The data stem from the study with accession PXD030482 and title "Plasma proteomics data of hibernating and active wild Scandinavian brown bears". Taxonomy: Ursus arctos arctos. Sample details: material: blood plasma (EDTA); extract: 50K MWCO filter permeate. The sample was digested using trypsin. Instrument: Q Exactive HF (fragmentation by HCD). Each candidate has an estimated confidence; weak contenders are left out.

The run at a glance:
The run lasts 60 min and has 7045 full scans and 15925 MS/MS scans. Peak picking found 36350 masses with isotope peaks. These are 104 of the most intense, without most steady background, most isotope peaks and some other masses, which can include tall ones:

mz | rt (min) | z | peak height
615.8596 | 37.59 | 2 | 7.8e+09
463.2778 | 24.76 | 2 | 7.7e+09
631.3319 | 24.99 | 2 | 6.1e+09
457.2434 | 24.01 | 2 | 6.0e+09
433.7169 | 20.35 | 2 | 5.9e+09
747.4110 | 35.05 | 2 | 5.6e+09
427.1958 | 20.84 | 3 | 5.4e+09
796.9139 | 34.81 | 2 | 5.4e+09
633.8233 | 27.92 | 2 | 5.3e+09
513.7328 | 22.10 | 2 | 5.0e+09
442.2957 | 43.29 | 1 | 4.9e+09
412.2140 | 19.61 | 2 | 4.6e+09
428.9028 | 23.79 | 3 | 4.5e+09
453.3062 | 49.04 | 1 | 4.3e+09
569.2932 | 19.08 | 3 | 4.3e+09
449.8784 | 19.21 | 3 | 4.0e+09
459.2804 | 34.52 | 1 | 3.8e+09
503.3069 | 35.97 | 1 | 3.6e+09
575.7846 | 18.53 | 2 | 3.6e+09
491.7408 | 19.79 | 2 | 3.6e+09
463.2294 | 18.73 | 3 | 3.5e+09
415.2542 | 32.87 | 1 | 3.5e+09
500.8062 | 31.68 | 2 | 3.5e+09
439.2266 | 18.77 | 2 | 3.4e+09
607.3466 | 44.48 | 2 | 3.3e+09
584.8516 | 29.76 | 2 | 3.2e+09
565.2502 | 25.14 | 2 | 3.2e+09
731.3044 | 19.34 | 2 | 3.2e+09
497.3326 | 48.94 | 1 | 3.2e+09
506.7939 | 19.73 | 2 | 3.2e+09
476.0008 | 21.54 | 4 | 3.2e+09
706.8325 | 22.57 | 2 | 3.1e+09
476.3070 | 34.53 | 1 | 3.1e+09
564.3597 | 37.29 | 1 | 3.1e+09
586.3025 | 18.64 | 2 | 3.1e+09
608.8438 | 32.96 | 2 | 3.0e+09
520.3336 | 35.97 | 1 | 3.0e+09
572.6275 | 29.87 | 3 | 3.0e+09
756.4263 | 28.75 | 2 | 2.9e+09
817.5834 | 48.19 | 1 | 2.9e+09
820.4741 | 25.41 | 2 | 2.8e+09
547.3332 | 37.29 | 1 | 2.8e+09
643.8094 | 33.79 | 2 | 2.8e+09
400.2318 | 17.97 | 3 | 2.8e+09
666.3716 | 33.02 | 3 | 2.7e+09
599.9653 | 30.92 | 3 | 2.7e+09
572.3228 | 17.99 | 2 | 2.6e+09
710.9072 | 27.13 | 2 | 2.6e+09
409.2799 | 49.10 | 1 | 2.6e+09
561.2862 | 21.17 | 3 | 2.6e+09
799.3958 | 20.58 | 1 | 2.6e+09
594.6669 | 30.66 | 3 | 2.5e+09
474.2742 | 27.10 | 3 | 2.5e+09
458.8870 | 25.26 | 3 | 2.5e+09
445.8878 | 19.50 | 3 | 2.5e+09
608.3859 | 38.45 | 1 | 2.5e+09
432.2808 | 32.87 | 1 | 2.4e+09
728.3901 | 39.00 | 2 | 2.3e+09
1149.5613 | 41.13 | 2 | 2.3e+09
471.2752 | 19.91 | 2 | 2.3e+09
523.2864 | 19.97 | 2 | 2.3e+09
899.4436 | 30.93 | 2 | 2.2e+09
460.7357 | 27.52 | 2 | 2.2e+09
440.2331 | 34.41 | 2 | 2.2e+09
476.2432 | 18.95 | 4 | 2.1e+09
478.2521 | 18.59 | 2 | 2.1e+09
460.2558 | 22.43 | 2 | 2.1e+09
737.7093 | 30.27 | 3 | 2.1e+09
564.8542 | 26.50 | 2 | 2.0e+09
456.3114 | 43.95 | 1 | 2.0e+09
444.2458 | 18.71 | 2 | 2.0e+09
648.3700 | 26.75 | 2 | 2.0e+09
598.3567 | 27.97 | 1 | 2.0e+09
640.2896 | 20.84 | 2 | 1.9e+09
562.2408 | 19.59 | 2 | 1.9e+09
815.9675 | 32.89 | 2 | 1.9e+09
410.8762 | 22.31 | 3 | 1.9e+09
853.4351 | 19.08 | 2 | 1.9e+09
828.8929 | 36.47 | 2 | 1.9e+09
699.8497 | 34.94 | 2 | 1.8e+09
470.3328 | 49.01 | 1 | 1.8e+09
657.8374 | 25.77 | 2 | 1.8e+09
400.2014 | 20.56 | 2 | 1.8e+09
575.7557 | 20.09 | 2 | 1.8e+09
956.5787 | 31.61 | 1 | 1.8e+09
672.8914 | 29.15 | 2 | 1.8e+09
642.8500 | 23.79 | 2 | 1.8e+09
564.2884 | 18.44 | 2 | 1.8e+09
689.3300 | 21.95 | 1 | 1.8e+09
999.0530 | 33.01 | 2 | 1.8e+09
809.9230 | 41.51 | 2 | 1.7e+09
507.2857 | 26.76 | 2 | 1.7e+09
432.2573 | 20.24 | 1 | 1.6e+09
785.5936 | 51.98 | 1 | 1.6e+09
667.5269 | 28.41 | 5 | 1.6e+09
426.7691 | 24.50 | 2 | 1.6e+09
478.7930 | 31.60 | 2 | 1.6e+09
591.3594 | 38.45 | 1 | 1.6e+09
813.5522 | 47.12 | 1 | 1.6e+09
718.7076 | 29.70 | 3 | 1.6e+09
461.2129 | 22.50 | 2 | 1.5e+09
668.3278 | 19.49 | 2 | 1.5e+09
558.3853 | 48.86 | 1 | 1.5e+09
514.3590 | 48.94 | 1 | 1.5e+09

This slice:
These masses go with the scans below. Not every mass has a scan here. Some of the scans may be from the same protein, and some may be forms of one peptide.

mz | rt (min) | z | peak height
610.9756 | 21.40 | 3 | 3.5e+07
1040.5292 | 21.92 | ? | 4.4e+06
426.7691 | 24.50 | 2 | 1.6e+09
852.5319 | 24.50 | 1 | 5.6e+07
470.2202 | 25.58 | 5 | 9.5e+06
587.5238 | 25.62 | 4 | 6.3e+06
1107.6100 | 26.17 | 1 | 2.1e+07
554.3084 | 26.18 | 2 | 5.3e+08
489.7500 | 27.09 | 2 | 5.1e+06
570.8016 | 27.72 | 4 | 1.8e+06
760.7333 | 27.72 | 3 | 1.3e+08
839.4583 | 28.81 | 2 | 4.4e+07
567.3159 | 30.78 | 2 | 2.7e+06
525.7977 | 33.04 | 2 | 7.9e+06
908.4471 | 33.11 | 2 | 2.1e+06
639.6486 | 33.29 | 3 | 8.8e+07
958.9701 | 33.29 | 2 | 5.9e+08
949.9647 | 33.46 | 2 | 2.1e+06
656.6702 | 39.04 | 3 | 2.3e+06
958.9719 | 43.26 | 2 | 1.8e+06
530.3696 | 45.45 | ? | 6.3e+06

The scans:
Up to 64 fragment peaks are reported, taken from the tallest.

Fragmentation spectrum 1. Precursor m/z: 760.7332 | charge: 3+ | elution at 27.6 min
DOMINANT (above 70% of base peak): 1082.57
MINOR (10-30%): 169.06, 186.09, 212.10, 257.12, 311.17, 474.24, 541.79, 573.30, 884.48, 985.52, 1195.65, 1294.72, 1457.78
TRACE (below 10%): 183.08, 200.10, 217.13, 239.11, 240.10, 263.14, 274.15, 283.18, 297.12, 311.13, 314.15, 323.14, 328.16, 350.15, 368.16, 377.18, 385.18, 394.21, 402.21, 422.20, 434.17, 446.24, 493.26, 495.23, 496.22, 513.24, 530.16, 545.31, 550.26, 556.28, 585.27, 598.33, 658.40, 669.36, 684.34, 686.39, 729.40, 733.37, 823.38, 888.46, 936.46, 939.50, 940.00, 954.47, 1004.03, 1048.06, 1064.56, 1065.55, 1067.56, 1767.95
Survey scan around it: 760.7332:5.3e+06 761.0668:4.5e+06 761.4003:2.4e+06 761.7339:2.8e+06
First choice: GQAQQPNVYVLPPPRDEMIK (very strong)
Protein: Ig-like domain-containing protein (A0A452RR23, Ursus americanus)
Annotation: b2-NH3 at 169.06 | b2 at 186.09 | internal QA at 200.10 | internal PN at 212.10 | b3-H2O at 239.11 | b3-NH3 at 240.10 | b3 at 257.12 | internal VY at 263.14 | internal PNV at 311.17 | internal QAQ at 328.16 | b4-NH3 at 368.16 | internal NVY at 377.18 | b4 at 385.18 | internal PNVY at 474.24 | y8++ at 493.26 | b5-H2O at 495.23 | b5-NH3 at 496.22 | b5 at 513.24 | y9++ at 541.79 | internal PNVYV at 573.30 | y10++ at 598.33 | internal PNVYVL at 686.39 | y12++ at 729.40 | y15++ at 884.48 | y7 at 888.46 | y16-H2O++ at 939.50 | y16-NH3++ at 940.00 | y8 at 985.52 | y17-NH3++ at 1004.03 | y18++ at 1048.06 | y9-H2O at 1064.56 | y9-NH3 at 1065.55 | y9 at 1082.57 | y10 at 1195.65 | y11 at 1294.72 | y12 at 1457.78 | y15 at 1767.95

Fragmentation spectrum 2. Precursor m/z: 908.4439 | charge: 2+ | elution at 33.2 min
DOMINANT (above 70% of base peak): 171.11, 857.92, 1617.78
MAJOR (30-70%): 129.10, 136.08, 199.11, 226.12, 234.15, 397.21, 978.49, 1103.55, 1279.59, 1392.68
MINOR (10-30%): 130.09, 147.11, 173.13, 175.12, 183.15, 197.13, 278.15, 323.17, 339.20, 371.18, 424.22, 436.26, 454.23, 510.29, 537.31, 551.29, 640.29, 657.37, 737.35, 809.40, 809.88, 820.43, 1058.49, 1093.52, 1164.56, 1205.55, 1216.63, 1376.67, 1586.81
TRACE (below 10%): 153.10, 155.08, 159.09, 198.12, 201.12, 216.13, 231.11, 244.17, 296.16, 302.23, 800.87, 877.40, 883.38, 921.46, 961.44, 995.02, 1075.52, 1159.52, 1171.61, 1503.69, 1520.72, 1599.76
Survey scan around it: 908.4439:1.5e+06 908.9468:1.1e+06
First choice: TPPQLDADGTYFLYSK (very strong)
Protein: Ig-like domain-containing protein (A0A452RR23, Ursus americanus)
Annotation: y1-H2O at 129.10 | y1-NH3 at 130.09 | Imm-Y at 136.08 | y1 at 147.11 | a2 at 171.11 | internal PQ-CO at 198.12 | b2 at 199.11 | y2-H2O at 216.13 | internal PQ at 226.12 | y2 at 234.15 | b3-H2O at 278.15 | b3 at 296.16 | internal PPQ at 323.17 | internal PQL at 339.20 | y3 at 397.21 | b4 at 424.22 | internal PPQL at 436.26 | y4 at 510.29 | b5 at 537.31 | internal PPQLD at 551.29 | y11++ at 640.29 | y5 at 657.37 | y14-NH3++ at 800.87 | y14++ at 809.40 | y6 at 820.43 | y15++ at 857.92 | b9-H2O at 877.40 | y7 at 921.46 | y8 at 978.49 | y9-H2O at 1075.52 | y9 at 1093.52 | b11 at 1159.52 | y10 at 1164.56 | y11 at 1279.59 | y12 at 1392.68 | y13-NH3 at 1503.69 | y13 at 1520.72 | y14-H2O at 1599.76 | y14 at 1617.78

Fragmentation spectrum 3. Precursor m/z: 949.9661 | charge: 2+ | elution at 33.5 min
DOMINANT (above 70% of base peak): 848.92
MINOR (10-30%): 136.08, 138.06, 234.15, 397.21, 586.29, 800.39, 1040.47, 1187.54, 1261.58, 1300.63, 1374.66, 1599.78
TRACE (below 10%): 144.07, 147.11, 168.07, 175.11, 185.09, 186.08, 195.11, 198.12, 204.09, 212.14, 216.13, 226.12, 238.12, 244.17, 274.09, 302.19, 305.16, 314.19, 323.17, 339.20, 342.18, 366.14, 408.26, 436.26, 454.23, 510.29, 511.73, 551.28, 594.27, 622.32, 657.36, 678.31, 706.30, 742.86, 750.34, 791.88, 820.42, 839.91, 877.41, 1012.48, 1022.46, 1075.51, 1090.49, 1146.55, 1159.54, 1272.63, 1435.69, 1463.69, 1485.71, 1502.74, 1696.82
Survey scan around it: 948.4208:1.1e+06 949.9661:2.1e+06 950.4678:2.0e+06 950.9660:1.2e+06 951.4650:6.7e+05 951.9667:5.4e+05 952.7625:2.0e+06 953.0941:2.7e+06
Compared with scan 2, the neutral mass is about 83.04 Da heavier. The peaks in common include that scan's y1, y2, y4, y5 and y6.
First choice: TTPPQLDAD[-18.0106]GTYFLYSK (weak) or TTPPQLDADGT[-18.0106]YFLYSK (very weak)
Protein: Ig-like domain-containing protein (A0A452RR23, Ursus americanus)
Annotation (best match): Imm-Y at 136.08 | y1 at 147.11 | a2 at 175.11 | b2-H2O at 185.09 | internal PP at 195.11 | internal PQ-CO at 198.12 | y2-H2O at 216.13 | internal PQ at 226.12 | y2 at 234.15 | internal PPQ at 323.17 | internal PQL at 339.20 | b4 at 397.21 | internal PPQL at 436.26 | internal PQLD at 454.23 | y4 at 510.29 | internal PPQLD at 551.28 | internal PPQLDA at 622.32 | y5 at 657.36 | y13-H2O++ at 742.86 | y14-NH3++ at 791.88 | y14++ at 800.39 | y6 at 820.42 | y15-H2O++ at 839.91 | y15++ at 848.92 | y9 at 1075.51 | y10 at 1146.55 | y11 at 1261.58 | y12 at 1374.66 | y14 at 1599.78 | y15 at 1696.82

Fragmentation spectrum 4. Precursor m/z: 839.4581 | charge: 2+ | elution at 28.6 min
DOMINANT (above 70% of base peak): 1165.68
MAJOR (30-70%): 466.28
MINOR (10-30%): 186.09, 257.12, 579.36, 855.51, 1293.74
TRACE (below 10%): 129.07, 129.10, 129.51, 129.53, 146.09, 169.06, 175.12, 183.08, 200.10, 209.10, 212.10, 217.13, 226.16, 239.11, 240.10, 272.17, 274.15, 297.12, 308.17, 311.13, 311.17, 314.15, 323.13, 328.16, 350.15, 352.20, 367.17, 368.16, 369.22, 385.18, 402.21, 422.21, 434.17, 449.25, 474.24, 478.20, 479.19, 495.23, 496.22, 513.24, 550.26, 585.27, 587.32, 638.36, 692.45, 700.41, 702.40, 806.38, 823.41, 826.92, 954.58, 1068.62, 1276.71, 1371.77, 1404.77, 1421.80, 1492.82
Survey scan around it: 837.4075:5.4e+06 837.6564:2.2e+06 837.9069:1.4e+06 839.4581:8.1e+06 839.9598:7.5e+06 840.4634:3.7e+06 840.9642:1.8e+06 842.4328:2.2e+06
First choice: no confident match

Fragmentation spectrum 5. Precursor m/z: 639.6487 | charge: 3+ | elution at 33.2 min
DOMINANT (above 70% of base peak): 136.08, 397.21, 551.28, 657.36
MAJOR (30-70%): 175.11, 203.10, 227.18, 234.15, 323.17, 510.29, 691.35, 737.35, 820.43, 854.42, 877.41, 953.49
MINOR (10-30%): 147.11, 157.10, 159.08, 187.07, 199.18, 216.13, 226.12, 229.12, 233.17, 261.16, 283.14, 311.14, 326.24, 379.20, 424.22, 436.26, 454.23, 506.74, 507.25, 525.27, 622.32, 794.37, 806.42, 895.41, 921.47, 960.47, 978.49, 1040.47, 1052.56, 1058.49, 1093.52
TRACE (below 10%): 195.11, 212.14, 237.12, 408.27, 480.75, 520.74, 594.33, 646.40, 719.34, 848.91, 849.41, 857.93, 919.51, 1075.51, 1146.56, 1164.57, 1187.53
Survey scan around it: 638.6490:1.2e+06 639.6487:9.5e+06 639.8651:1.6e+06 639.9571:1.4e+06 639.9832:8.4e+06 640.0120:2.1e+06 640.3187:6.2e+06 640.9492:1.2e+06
Against scan 2, the neutral mass is about 101.05 Da heavier. Shared peaks include that scan's y4, y5, y6, y7, y8, y9, y10 and y15++. Shifted by that mass: scan 2's b3 to 397.21 (b4 here), b4 to 525.27 (b5 here).
First choice: TTPPQLDADGTYFLYSK (very strong)
Protein: Ig-like domain-containing protein (A0A452RR23, Ursus americanus)
Annotation: Imm-Y at 136.08 | y1 at 147.11 | internal GT at 159.08 | a2 at 175.11 | internal DA at 187.07 | internal PP at 195.11 | b2 at 203.10 | y2-H2O at 216.13 | internal PQ at 226.12 | internal LD at 229.12 | internal FL-CO at 233.17 | y2 at 234.15 | internal FL at 261.16 | internal YF-CO at 283.14 | internal YF at 311.14 | internal PPQ at 323.17 | b4-H2O at 379.20 | b4 at 397.21 | internal YFL at 424.22 | internal PPQL at 436.26 | internal PQLD at 454.23 | y8-H2O++ at 480.75 | y4 at 510.29 | b5 at 525.27 | internal PPQLD at 551.28 | internal PPQLDA at 622.32 | y5 at 657.36 | y6 at 820.43 | y15-H2O++ at 848.91 | y15-NH3++ at 849.41 | y15++ at 857.93 | y7 at 921.47 | y8 at 978.49 | y9-H2O at 1075.51 | y9 at 1093.52 | y10-H2O at 1146.56 | y10 at 1164.57

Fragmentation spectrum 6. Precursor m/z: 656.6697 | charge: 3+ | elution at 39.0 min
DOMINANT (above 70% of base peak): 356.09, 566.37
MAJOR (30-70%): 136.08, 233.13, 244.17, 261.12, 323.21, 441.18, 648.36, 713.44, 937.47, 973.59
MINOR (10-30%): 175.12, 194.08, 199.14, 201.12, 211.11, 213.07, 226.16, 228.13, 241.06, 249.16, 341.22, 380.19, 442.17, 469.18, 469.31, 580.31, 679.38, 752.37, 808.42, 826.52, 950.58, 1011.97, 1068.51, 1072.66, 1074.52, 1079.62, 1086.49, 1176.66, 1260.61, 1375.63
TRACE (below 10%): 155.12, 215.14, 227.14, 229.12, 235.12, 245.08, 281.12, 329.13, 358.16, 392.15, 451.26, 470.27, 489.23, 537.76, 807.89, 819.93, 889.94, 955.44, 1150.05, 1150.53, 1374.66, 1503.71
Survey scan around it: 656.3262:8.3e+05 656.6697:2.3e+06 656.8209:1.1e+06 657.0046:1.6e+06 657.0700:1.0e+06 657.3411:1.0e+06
First choice: C[+39.9949]PDLEGGPSVFIFPPKPK (moderate)
Protein: a variant or close relative of Ig-like domain-containing protein (A0A452RR23, Ursus americanus), if the peptide is right
Annotation: a2 at 213.07 | y2-H2O at 226.16 | y2-NH3 at 227.14 | b2 at 241.06 | y2 at 244.17 | internal PPK at 323.21 | b3 at 356.09 | internal DLE at 358.16 | a4 at 441.18 | b4 at 469.18 | y4 at 469.31 | internal FPPK at 470.27 | y5 at 566.37 | y6 at 713.44 | y7 at 826.52 | y8 at 973.59 | y9 at 1072.66

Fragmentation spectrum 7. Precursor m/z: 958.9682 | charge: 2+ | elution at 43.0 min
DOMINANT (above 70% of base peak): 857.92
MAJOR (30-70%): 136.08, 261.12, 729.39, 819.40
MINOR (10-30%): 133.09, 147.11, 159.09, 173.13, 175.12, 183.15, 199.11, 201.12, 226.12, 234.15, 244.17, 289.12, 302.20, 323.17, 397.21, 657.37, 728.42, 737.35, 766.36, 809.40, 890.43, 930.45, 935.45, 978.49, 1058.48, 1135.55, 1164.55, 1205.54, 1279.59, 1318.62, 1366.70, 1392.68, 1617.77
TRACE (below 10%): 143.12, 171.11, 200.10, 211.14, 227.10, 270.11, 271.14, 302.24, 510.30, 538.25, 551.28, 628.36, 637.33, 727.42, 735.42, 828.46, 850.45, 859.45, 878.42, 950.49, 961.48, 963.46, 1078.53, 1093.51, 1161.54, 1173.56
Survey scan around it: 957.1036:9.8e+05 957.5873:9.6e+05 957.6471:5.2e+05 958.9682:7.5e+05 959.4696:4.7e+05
The same neutral mass as scan 5, in a different charge state, but 10 min later. Recurring here: that scan's y1, y2, y4, y5, y8, y9, y10 and y15++.
First choice: TTPPQLDADGTYFLYSK (very strong)
Protein: Ig-like domain-containing protein (A0A452RR23, Ursus americanus)
Annotation: Imm-Y at 136.08 | y1 at 147.11 | y2 at 234.15 | internal PPQ at 323.17 | b4 at 397.21 | y4 at 510.30 | y9-H2O++ at 538.25 | internal PPQLD at 551.28 | y5 at 657.37 | y14++ at 809.40 | y15++ at 857.92 | y8-NH3 at 961.48 | y8 at 978.49 | y9 at 1093.51 | y10 at 1164.55 | y11 at 1279.59 | y12 at 1392.68 | y14 at 1617.77

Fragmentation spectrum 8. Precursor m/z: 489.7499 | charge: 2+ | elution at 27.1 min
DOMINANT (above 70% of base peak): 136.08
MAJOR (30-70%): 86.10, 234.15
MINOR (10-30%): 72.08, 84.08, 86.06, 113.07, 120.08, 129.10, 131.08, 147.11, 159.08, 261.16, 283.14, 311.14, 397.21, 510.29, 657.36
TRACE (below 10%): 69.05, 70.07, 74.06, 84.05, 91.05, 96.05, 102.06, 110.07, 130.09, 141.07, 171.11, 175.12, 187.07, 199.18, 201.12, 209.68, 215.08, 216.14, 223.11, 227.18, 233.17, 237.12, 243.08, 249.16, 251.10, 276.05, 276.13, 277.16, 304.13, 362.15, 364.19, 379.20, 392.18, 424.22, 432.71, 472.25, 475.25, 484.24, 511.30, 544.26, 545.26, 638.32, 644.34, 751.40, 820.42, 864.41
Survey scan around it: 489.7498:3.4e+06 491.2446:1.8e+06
Compared with scan 2, the neutral mass is about 837.39 Da lighter. The peaks in common include that scan's y1, y2, y3, y4, y5 and y6.
First choice: GTYFLYSK (very strong)
Protein: Ig-like domain-containing protein (A0A452RR23, Ursus americanus)
Annotation: Imm-T at 74.06 | Imm-K-NH3 at 84.08 | Imm-L/I at 86.10 | Imm-F at 120.08 | y1-H2O at 129.10 | y1-NH3 at 130.09 | a2 at 131.08 | Imm-Y at 136.08 | b2-H2O at 141.07 | y1 at 147.11 | b2 at 159.08 | y2-H2O at 216.14 | internal YS-CO at 223.11 | internal FL-CO at 233.17 | y2 at 234.15 | internal LY-CO at 249.16 | internal YS at 251.10 | internal FL at 261.16 | internal LY at 277.16 | internal YF-CO at 283.14 | b3-H2O at 304.13 | internal YF at 311.14 | y3-H2O at 379.20 | y3 at 397.21 | internal YFL at 424.22 | y4 at 510.29 | y5 at 657.36 | y6 at 820.42

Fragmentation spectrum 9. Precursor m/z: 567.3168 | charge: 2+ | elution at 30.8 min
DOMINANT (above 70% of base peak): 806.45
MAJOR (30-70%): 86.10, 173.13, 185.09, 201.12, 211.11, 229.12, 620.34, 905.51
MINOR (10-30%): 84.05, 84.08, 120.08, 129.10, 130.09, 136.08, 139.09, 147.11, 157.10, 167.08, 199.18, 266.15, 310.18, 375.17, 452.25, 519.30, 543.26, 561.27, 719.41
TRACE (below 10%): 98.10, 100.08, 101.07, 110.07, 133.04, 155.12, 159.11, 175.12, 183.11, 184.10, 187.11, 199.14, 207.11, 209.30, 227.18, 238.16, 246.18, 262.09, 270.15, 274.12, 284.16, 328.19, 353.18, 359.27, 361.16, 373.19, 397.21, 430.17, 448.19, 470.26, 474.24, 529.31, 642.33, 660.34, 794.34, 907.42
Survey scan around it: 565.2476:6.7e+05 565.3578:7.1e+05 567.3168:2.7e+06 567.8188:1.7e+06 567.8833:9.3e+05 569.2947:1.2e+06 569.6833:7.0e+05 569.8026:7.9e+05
First choice: [+26.0157]-TTVSVTC[+57.0215]LVK (moderate)
Protein: Ig-like domain-containing protein (A0A452RR23, Ursus americanus), if the peptide is right
Annotation: Imm-K-NH3 at 84.08 | Imm-L/I at 86.10 | a1 at 100.08 | y1-H2O at 129.10 | y1-NH3 at 130.09 | Imm-C(cam) at 133.04 | y1 at 147.11 | internal VS-CO at 159.11 | internal VS at 187.11 | a2 at 201.12 | b2-H2O at 211.11 | b2 at 229.12 | y2 at 246.18 | internal TC[+57.0215] at 262.09 | internal C[+57.0215]L at 274.12 | b3-H2O at 310.18 | b3 at 328.19 | y3 at 359.27 | internal VTC[+57.0215] at 361.16 | internal C[+57.0215]LV at 373.19 | internal TC[+57.0215]L at 375.17 | b4-H2O at 397.21 | internal SVTC[+57.0215] at 448.19 | internal VTC[+57.0215]L at 474.24 | y4 at 519.30 | y5 at 620.34 | y6 at 719.41 | y7 at 806.45 | y8 at 905.51

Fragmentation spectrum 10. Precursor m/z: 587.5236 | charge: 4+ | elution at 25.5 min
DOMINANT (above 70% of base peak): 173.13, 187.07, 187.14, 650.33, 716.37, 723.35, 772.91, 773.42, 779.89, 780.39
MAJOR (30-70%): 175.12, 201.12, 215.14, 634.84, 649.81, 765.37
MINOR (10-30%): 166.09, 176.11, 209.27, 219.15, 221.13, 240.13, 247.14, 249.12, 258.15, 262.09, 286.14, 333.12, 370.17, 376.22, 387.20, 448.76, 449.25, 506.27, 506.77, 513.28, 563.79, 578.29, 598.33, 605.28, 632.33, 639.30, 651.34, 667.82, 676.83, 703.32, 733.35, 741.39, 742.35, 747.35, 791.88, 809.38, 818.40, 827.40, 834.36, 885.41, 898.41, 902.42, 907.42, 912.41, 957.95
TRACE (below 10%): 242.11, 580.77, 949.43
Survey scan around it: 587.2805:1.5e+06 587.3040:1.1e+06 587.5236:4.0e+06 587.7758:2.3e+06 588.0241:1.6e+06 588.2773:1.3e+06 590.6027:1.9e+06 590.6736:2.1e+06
First choice: GEVFTC[+57.0215]AVMHEALHN[+0.9840]HHTQK (very strong)
Protein: Ig-like domain-containing protein (A0A452RR23, Ursus americanus)
Annotation: b2 at 187.07 | a3 at 258.15 | b3 at 286.14 | internal TC[+57.0215]A at 333.12 | y3 at 376.22 | y4 at 513.28 | y15+++ at 605.28 | y5-H2O at 632.33 | y11-H2O++ at 667.82 | y11++ at 676.83 | y12-H2O++ at 733.35 | y12++ at 742.35 | y6 at 765.37 | y13++ at 791.88 | y14-H2O++ at 818.40 | y14++ at 827.40 | y7-NH3 at 885.41 | y15-H2O++ at 898.41 | y7 at 902.42 | y15++ at 907.42 | y16-NH3++ at 949.43 | y16++ at 957.95

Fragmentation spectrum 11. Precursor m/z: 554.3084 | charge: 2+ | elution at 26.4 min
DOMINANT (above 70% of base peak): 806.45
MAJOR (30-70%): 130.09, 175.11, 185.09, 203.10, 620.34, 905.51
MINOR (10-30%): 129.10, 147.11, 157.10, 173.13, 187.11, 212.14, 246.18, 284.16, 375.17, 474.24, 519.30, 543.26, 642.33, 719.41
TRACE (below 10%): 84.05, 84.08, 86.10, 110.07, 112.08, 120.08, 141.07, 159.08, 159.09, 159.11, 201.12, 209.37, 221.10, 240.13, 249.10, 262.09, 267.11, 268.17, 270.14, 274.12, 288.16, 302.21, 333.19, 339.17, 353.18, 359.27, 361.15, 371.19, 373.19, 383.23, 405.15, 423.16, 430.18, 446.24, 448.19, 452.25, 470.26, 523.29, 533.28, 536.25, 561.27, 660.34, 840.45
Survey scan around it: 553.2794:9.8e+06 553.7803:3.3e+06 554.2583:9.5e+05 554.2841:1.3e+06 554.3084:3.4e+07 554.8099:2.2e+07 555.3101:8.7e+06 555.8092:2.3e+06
First choice: TTVSVTC[+57.0215]LVK (very strong)
Protein: Ig-like domain-containing protein (A0A452RR23, Ursus americanus)
Annotation: Imm-K-NH3 at 84.08 | Imm-L/I at 86.10 | y1-H2O at 129.10 | y1-NH3 at 130.09 | y1 at 147.11 | internal VS-CO at 159.11 | internal TV-CO at 173.13 | a2 at 175.11 | b2-H2O at 185.09 | internal VS at 187.11 | internal TV at 201.12 | b2 at 203.10 | y2 at 246.18 | internal TC[+57.0215] at 262.09 | internal TVS-H2O at 270.14 | internal C[+57.0215]L at 274.12 | b3-H2O at 284.16 | internal TVS at 288.16 | y3 at 359.27 | internal VTC[+57.0215] at 361.15 | b4-H2O at 371.19 | internal C[+57.0215]LV at 373.19 | internal TC[+57.0215]L at 375.17 | internal SVTC[+57.0215] at 448.19 | b5-H2O at 470.26 | internal VTC[+57.0215]L at 474.24 | y4 at 519.30 | y5 at 620.34 | y6 at 719.41 | y7 at 806.45 | y8 at 905.51

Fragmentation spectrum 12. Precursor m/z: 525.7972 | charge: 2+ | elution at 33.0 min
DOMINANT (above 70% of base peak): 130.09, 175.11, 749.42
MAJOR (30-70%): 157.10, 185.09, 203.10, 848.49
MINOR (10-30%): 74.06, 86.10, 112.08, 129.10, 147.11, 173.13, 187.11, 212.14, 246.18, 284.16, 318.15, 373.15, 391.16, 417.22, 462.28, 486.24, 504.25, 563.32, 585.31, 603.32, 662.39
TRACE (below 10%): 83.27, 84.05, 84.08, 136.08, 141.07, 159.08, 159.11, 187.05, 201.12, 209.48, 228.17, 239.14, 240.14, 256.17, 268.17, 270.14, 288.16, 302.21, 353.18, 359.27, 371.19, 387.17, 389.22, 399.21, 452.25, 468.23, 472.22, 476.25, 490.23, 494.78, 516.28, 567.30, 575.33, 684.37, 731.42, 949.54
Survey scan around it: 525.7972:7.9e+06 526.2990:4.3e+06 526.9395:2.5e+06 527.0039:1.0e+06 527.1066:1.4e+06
Relative to scan 11, the neutral mass is about 57.02 Da lighter. The peaks in common include scan 11's b2, y1, y2 and y3. Moved by the same mass: scan 11's y4 to 462.28, y5 to 563.32, y6 to 662.39, y7 to 749.42, y8 to 848.49.
First choice: TTVSVTCLVK (very strong)
Protein: Ig-like domain-containing protein (A0A452RR23, Ursus americanus)
Annotation: a1 at 74.06 | Imm-K-NH3 at 84.08 | Imm-L/I at 86.10 | y1-H2O at 129.10 | y1-NH3 at 130.09 | y1 at 147.11 | internal VS-CO at 159.11 | internal TV-CO at 173.13 | a2 at 175.11 | b2-H2O at 185.09 | internal VS at 187.11 | internal TV at 201.12 | b2 at 203.10 | y2-H2O at 228.17 | y2 at 246.18 | internal TVS-H2O at 270.14 | b3-H2O at 284.16 | internal TVS at 288.16 | internal TCL at 318.15 | y3 at 359.27 | b4-H2O at 371.19 | internal SVTC at 391.16 | internal VTCL at 417.22 | y4 at 462.28 | y5 at 563.32 | y6 at 662.39 | y7-H2O at 731.42 | y7 at 749.42 | y8 at 848.49 | y9 at 949.54

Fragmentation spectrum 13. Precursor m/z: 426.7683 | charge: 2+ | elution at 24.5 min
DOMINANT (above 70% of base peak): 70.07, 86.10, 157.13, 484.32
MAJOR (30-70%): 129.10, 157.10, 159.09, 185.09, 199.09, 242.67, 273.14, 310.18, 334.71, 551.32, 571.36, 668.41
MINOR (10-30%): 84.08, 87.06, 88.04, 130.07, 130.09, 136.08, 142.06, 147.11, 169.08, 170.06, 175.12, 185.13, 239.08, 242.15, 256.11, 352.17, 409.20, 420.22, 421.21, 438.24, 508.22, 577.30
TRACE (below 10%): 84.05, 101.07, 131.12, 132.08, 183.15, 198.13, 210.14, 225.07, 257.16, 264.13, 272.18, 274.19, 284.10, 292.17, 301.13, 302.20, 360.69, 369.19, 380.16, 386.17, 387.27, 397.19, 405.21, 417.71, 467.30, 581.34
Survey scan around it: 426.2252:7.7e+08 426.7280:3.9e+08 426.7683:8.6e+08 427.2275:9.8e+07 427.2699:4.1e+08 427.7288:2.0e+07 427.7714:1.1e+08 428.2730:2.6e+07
First choice: ALPSPIVR (very strong)
Protein: Ig-like domain-containing protein (A0A452RR23, Ursus americanus)
Annotation: Imm-P at 70.07 | Imm-L/I at 86.10 | internal PS-CO at 157.10 | a2 at 157.13 | y1 at 175.12 | internal PS at 185.09 | b2 at 185.13 | y4++ at 242.67 | y2-NH3 at 257.16 | y2 at 274.19 | y6++ at 334.71 | y3 at 387.27 | y4-NH3 at 467.30 | y4 at 484.32 | y5 at 571.36 | y6 at 668.41

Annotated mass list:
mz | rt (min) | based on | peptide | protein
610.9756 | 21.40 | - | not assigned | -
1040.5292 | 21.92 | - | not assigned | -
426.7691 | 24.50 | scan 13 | ALPSPIVR | Ig-like domain-containing protein (A0A452RR23)
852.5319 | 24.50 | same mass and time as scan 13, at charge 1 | ALPSPIVR | Ig-like domain-containing protein (A0A452RR23)
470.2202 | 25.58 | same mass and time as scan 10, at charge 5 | GEVFTC[+57.0215]AVMHEALHN[+0.9840]HHTQK | Ig-like domain-containing protein (A0A452RR23)
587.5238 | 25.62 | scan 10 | GEVFTC[+57.0215]AVMHEALHN[+0.9840]HHTQK | Ig-like domain-containing protein (A0A452RR23)
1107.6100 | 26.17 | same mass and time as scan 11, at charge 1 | TTVSVTC[+57.0215]LVK | Ig-like domain-containing protein (A0A452RR23)
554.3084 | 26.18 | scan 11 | TTVSVTC[+57.0215]LVK | Ig-like domain-containing protein (A0A452RR23)
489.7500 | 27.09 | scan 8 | GTYFLYSK | Ig-like domain-containing protein (A0A452RR23)
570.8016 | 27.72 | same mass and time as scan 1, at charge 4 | GQAQQPNVYVLPPPRDEMIK | Ig-like domain-containing protein (A0A452RR23)
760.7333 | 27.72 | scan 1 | GQAQQPNVYVLPPPRDEMIK | Ig-like domain-containing protein (A0A452RR23)
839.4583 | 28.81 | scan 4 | not assigned | -
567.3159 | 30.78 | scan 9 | [+26.0157]-TTVSVTC[+57.0215]LVK (uncertain) | Ig-like domain-containing protein (A0A452RR23), if the peptide is right
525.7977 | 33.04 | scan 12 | TTVSVTCLVK | Ig-like domain-containing protein (A0A452RR23)
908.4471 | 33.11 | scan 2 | TPPQLDADGTYFLYSK | Ig-like domain-containing protein (A0A452RR23)
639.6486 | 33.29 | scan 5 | TTPPQLDADGTYFLYSK | Ig-like domain-containing protein (A0A452RR23)
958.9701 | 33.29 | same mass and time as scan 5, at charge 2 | TTPPQLDADGTYFLYSK | Ig-like domain-containing protein (A0A452RR23)
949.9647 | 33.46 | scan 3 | TTPPQLDAD[-18.0106]GTYFLYSK (site uncertain) | Ig-like domain-containing protein (A0A452RR23)
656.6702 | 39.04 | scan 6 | C[+39.9949]PDLEGGPSVFIFPPKPK (uncertain) | a variant or close relative of Ig-like domain-containing protein (A0A452RR23), if the peptide is right
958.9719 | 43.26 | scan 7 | TTPPQLDADGTYFLYSK | Ig-like domain-containing protein (A0A452RR23)
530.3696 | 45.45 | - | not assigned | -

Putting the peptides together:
- Scans 1, 2, 3, 5, 7, 8, 10, 11, 12 and 13: 7 peptides of Ig-like domain-containing protein (A0A452RR23, Ursus americanus). These scans cover residues 227-234, 241-270, 295-311 and 322-341 of its 396 residues. Scans 6 and 9 may belong here too.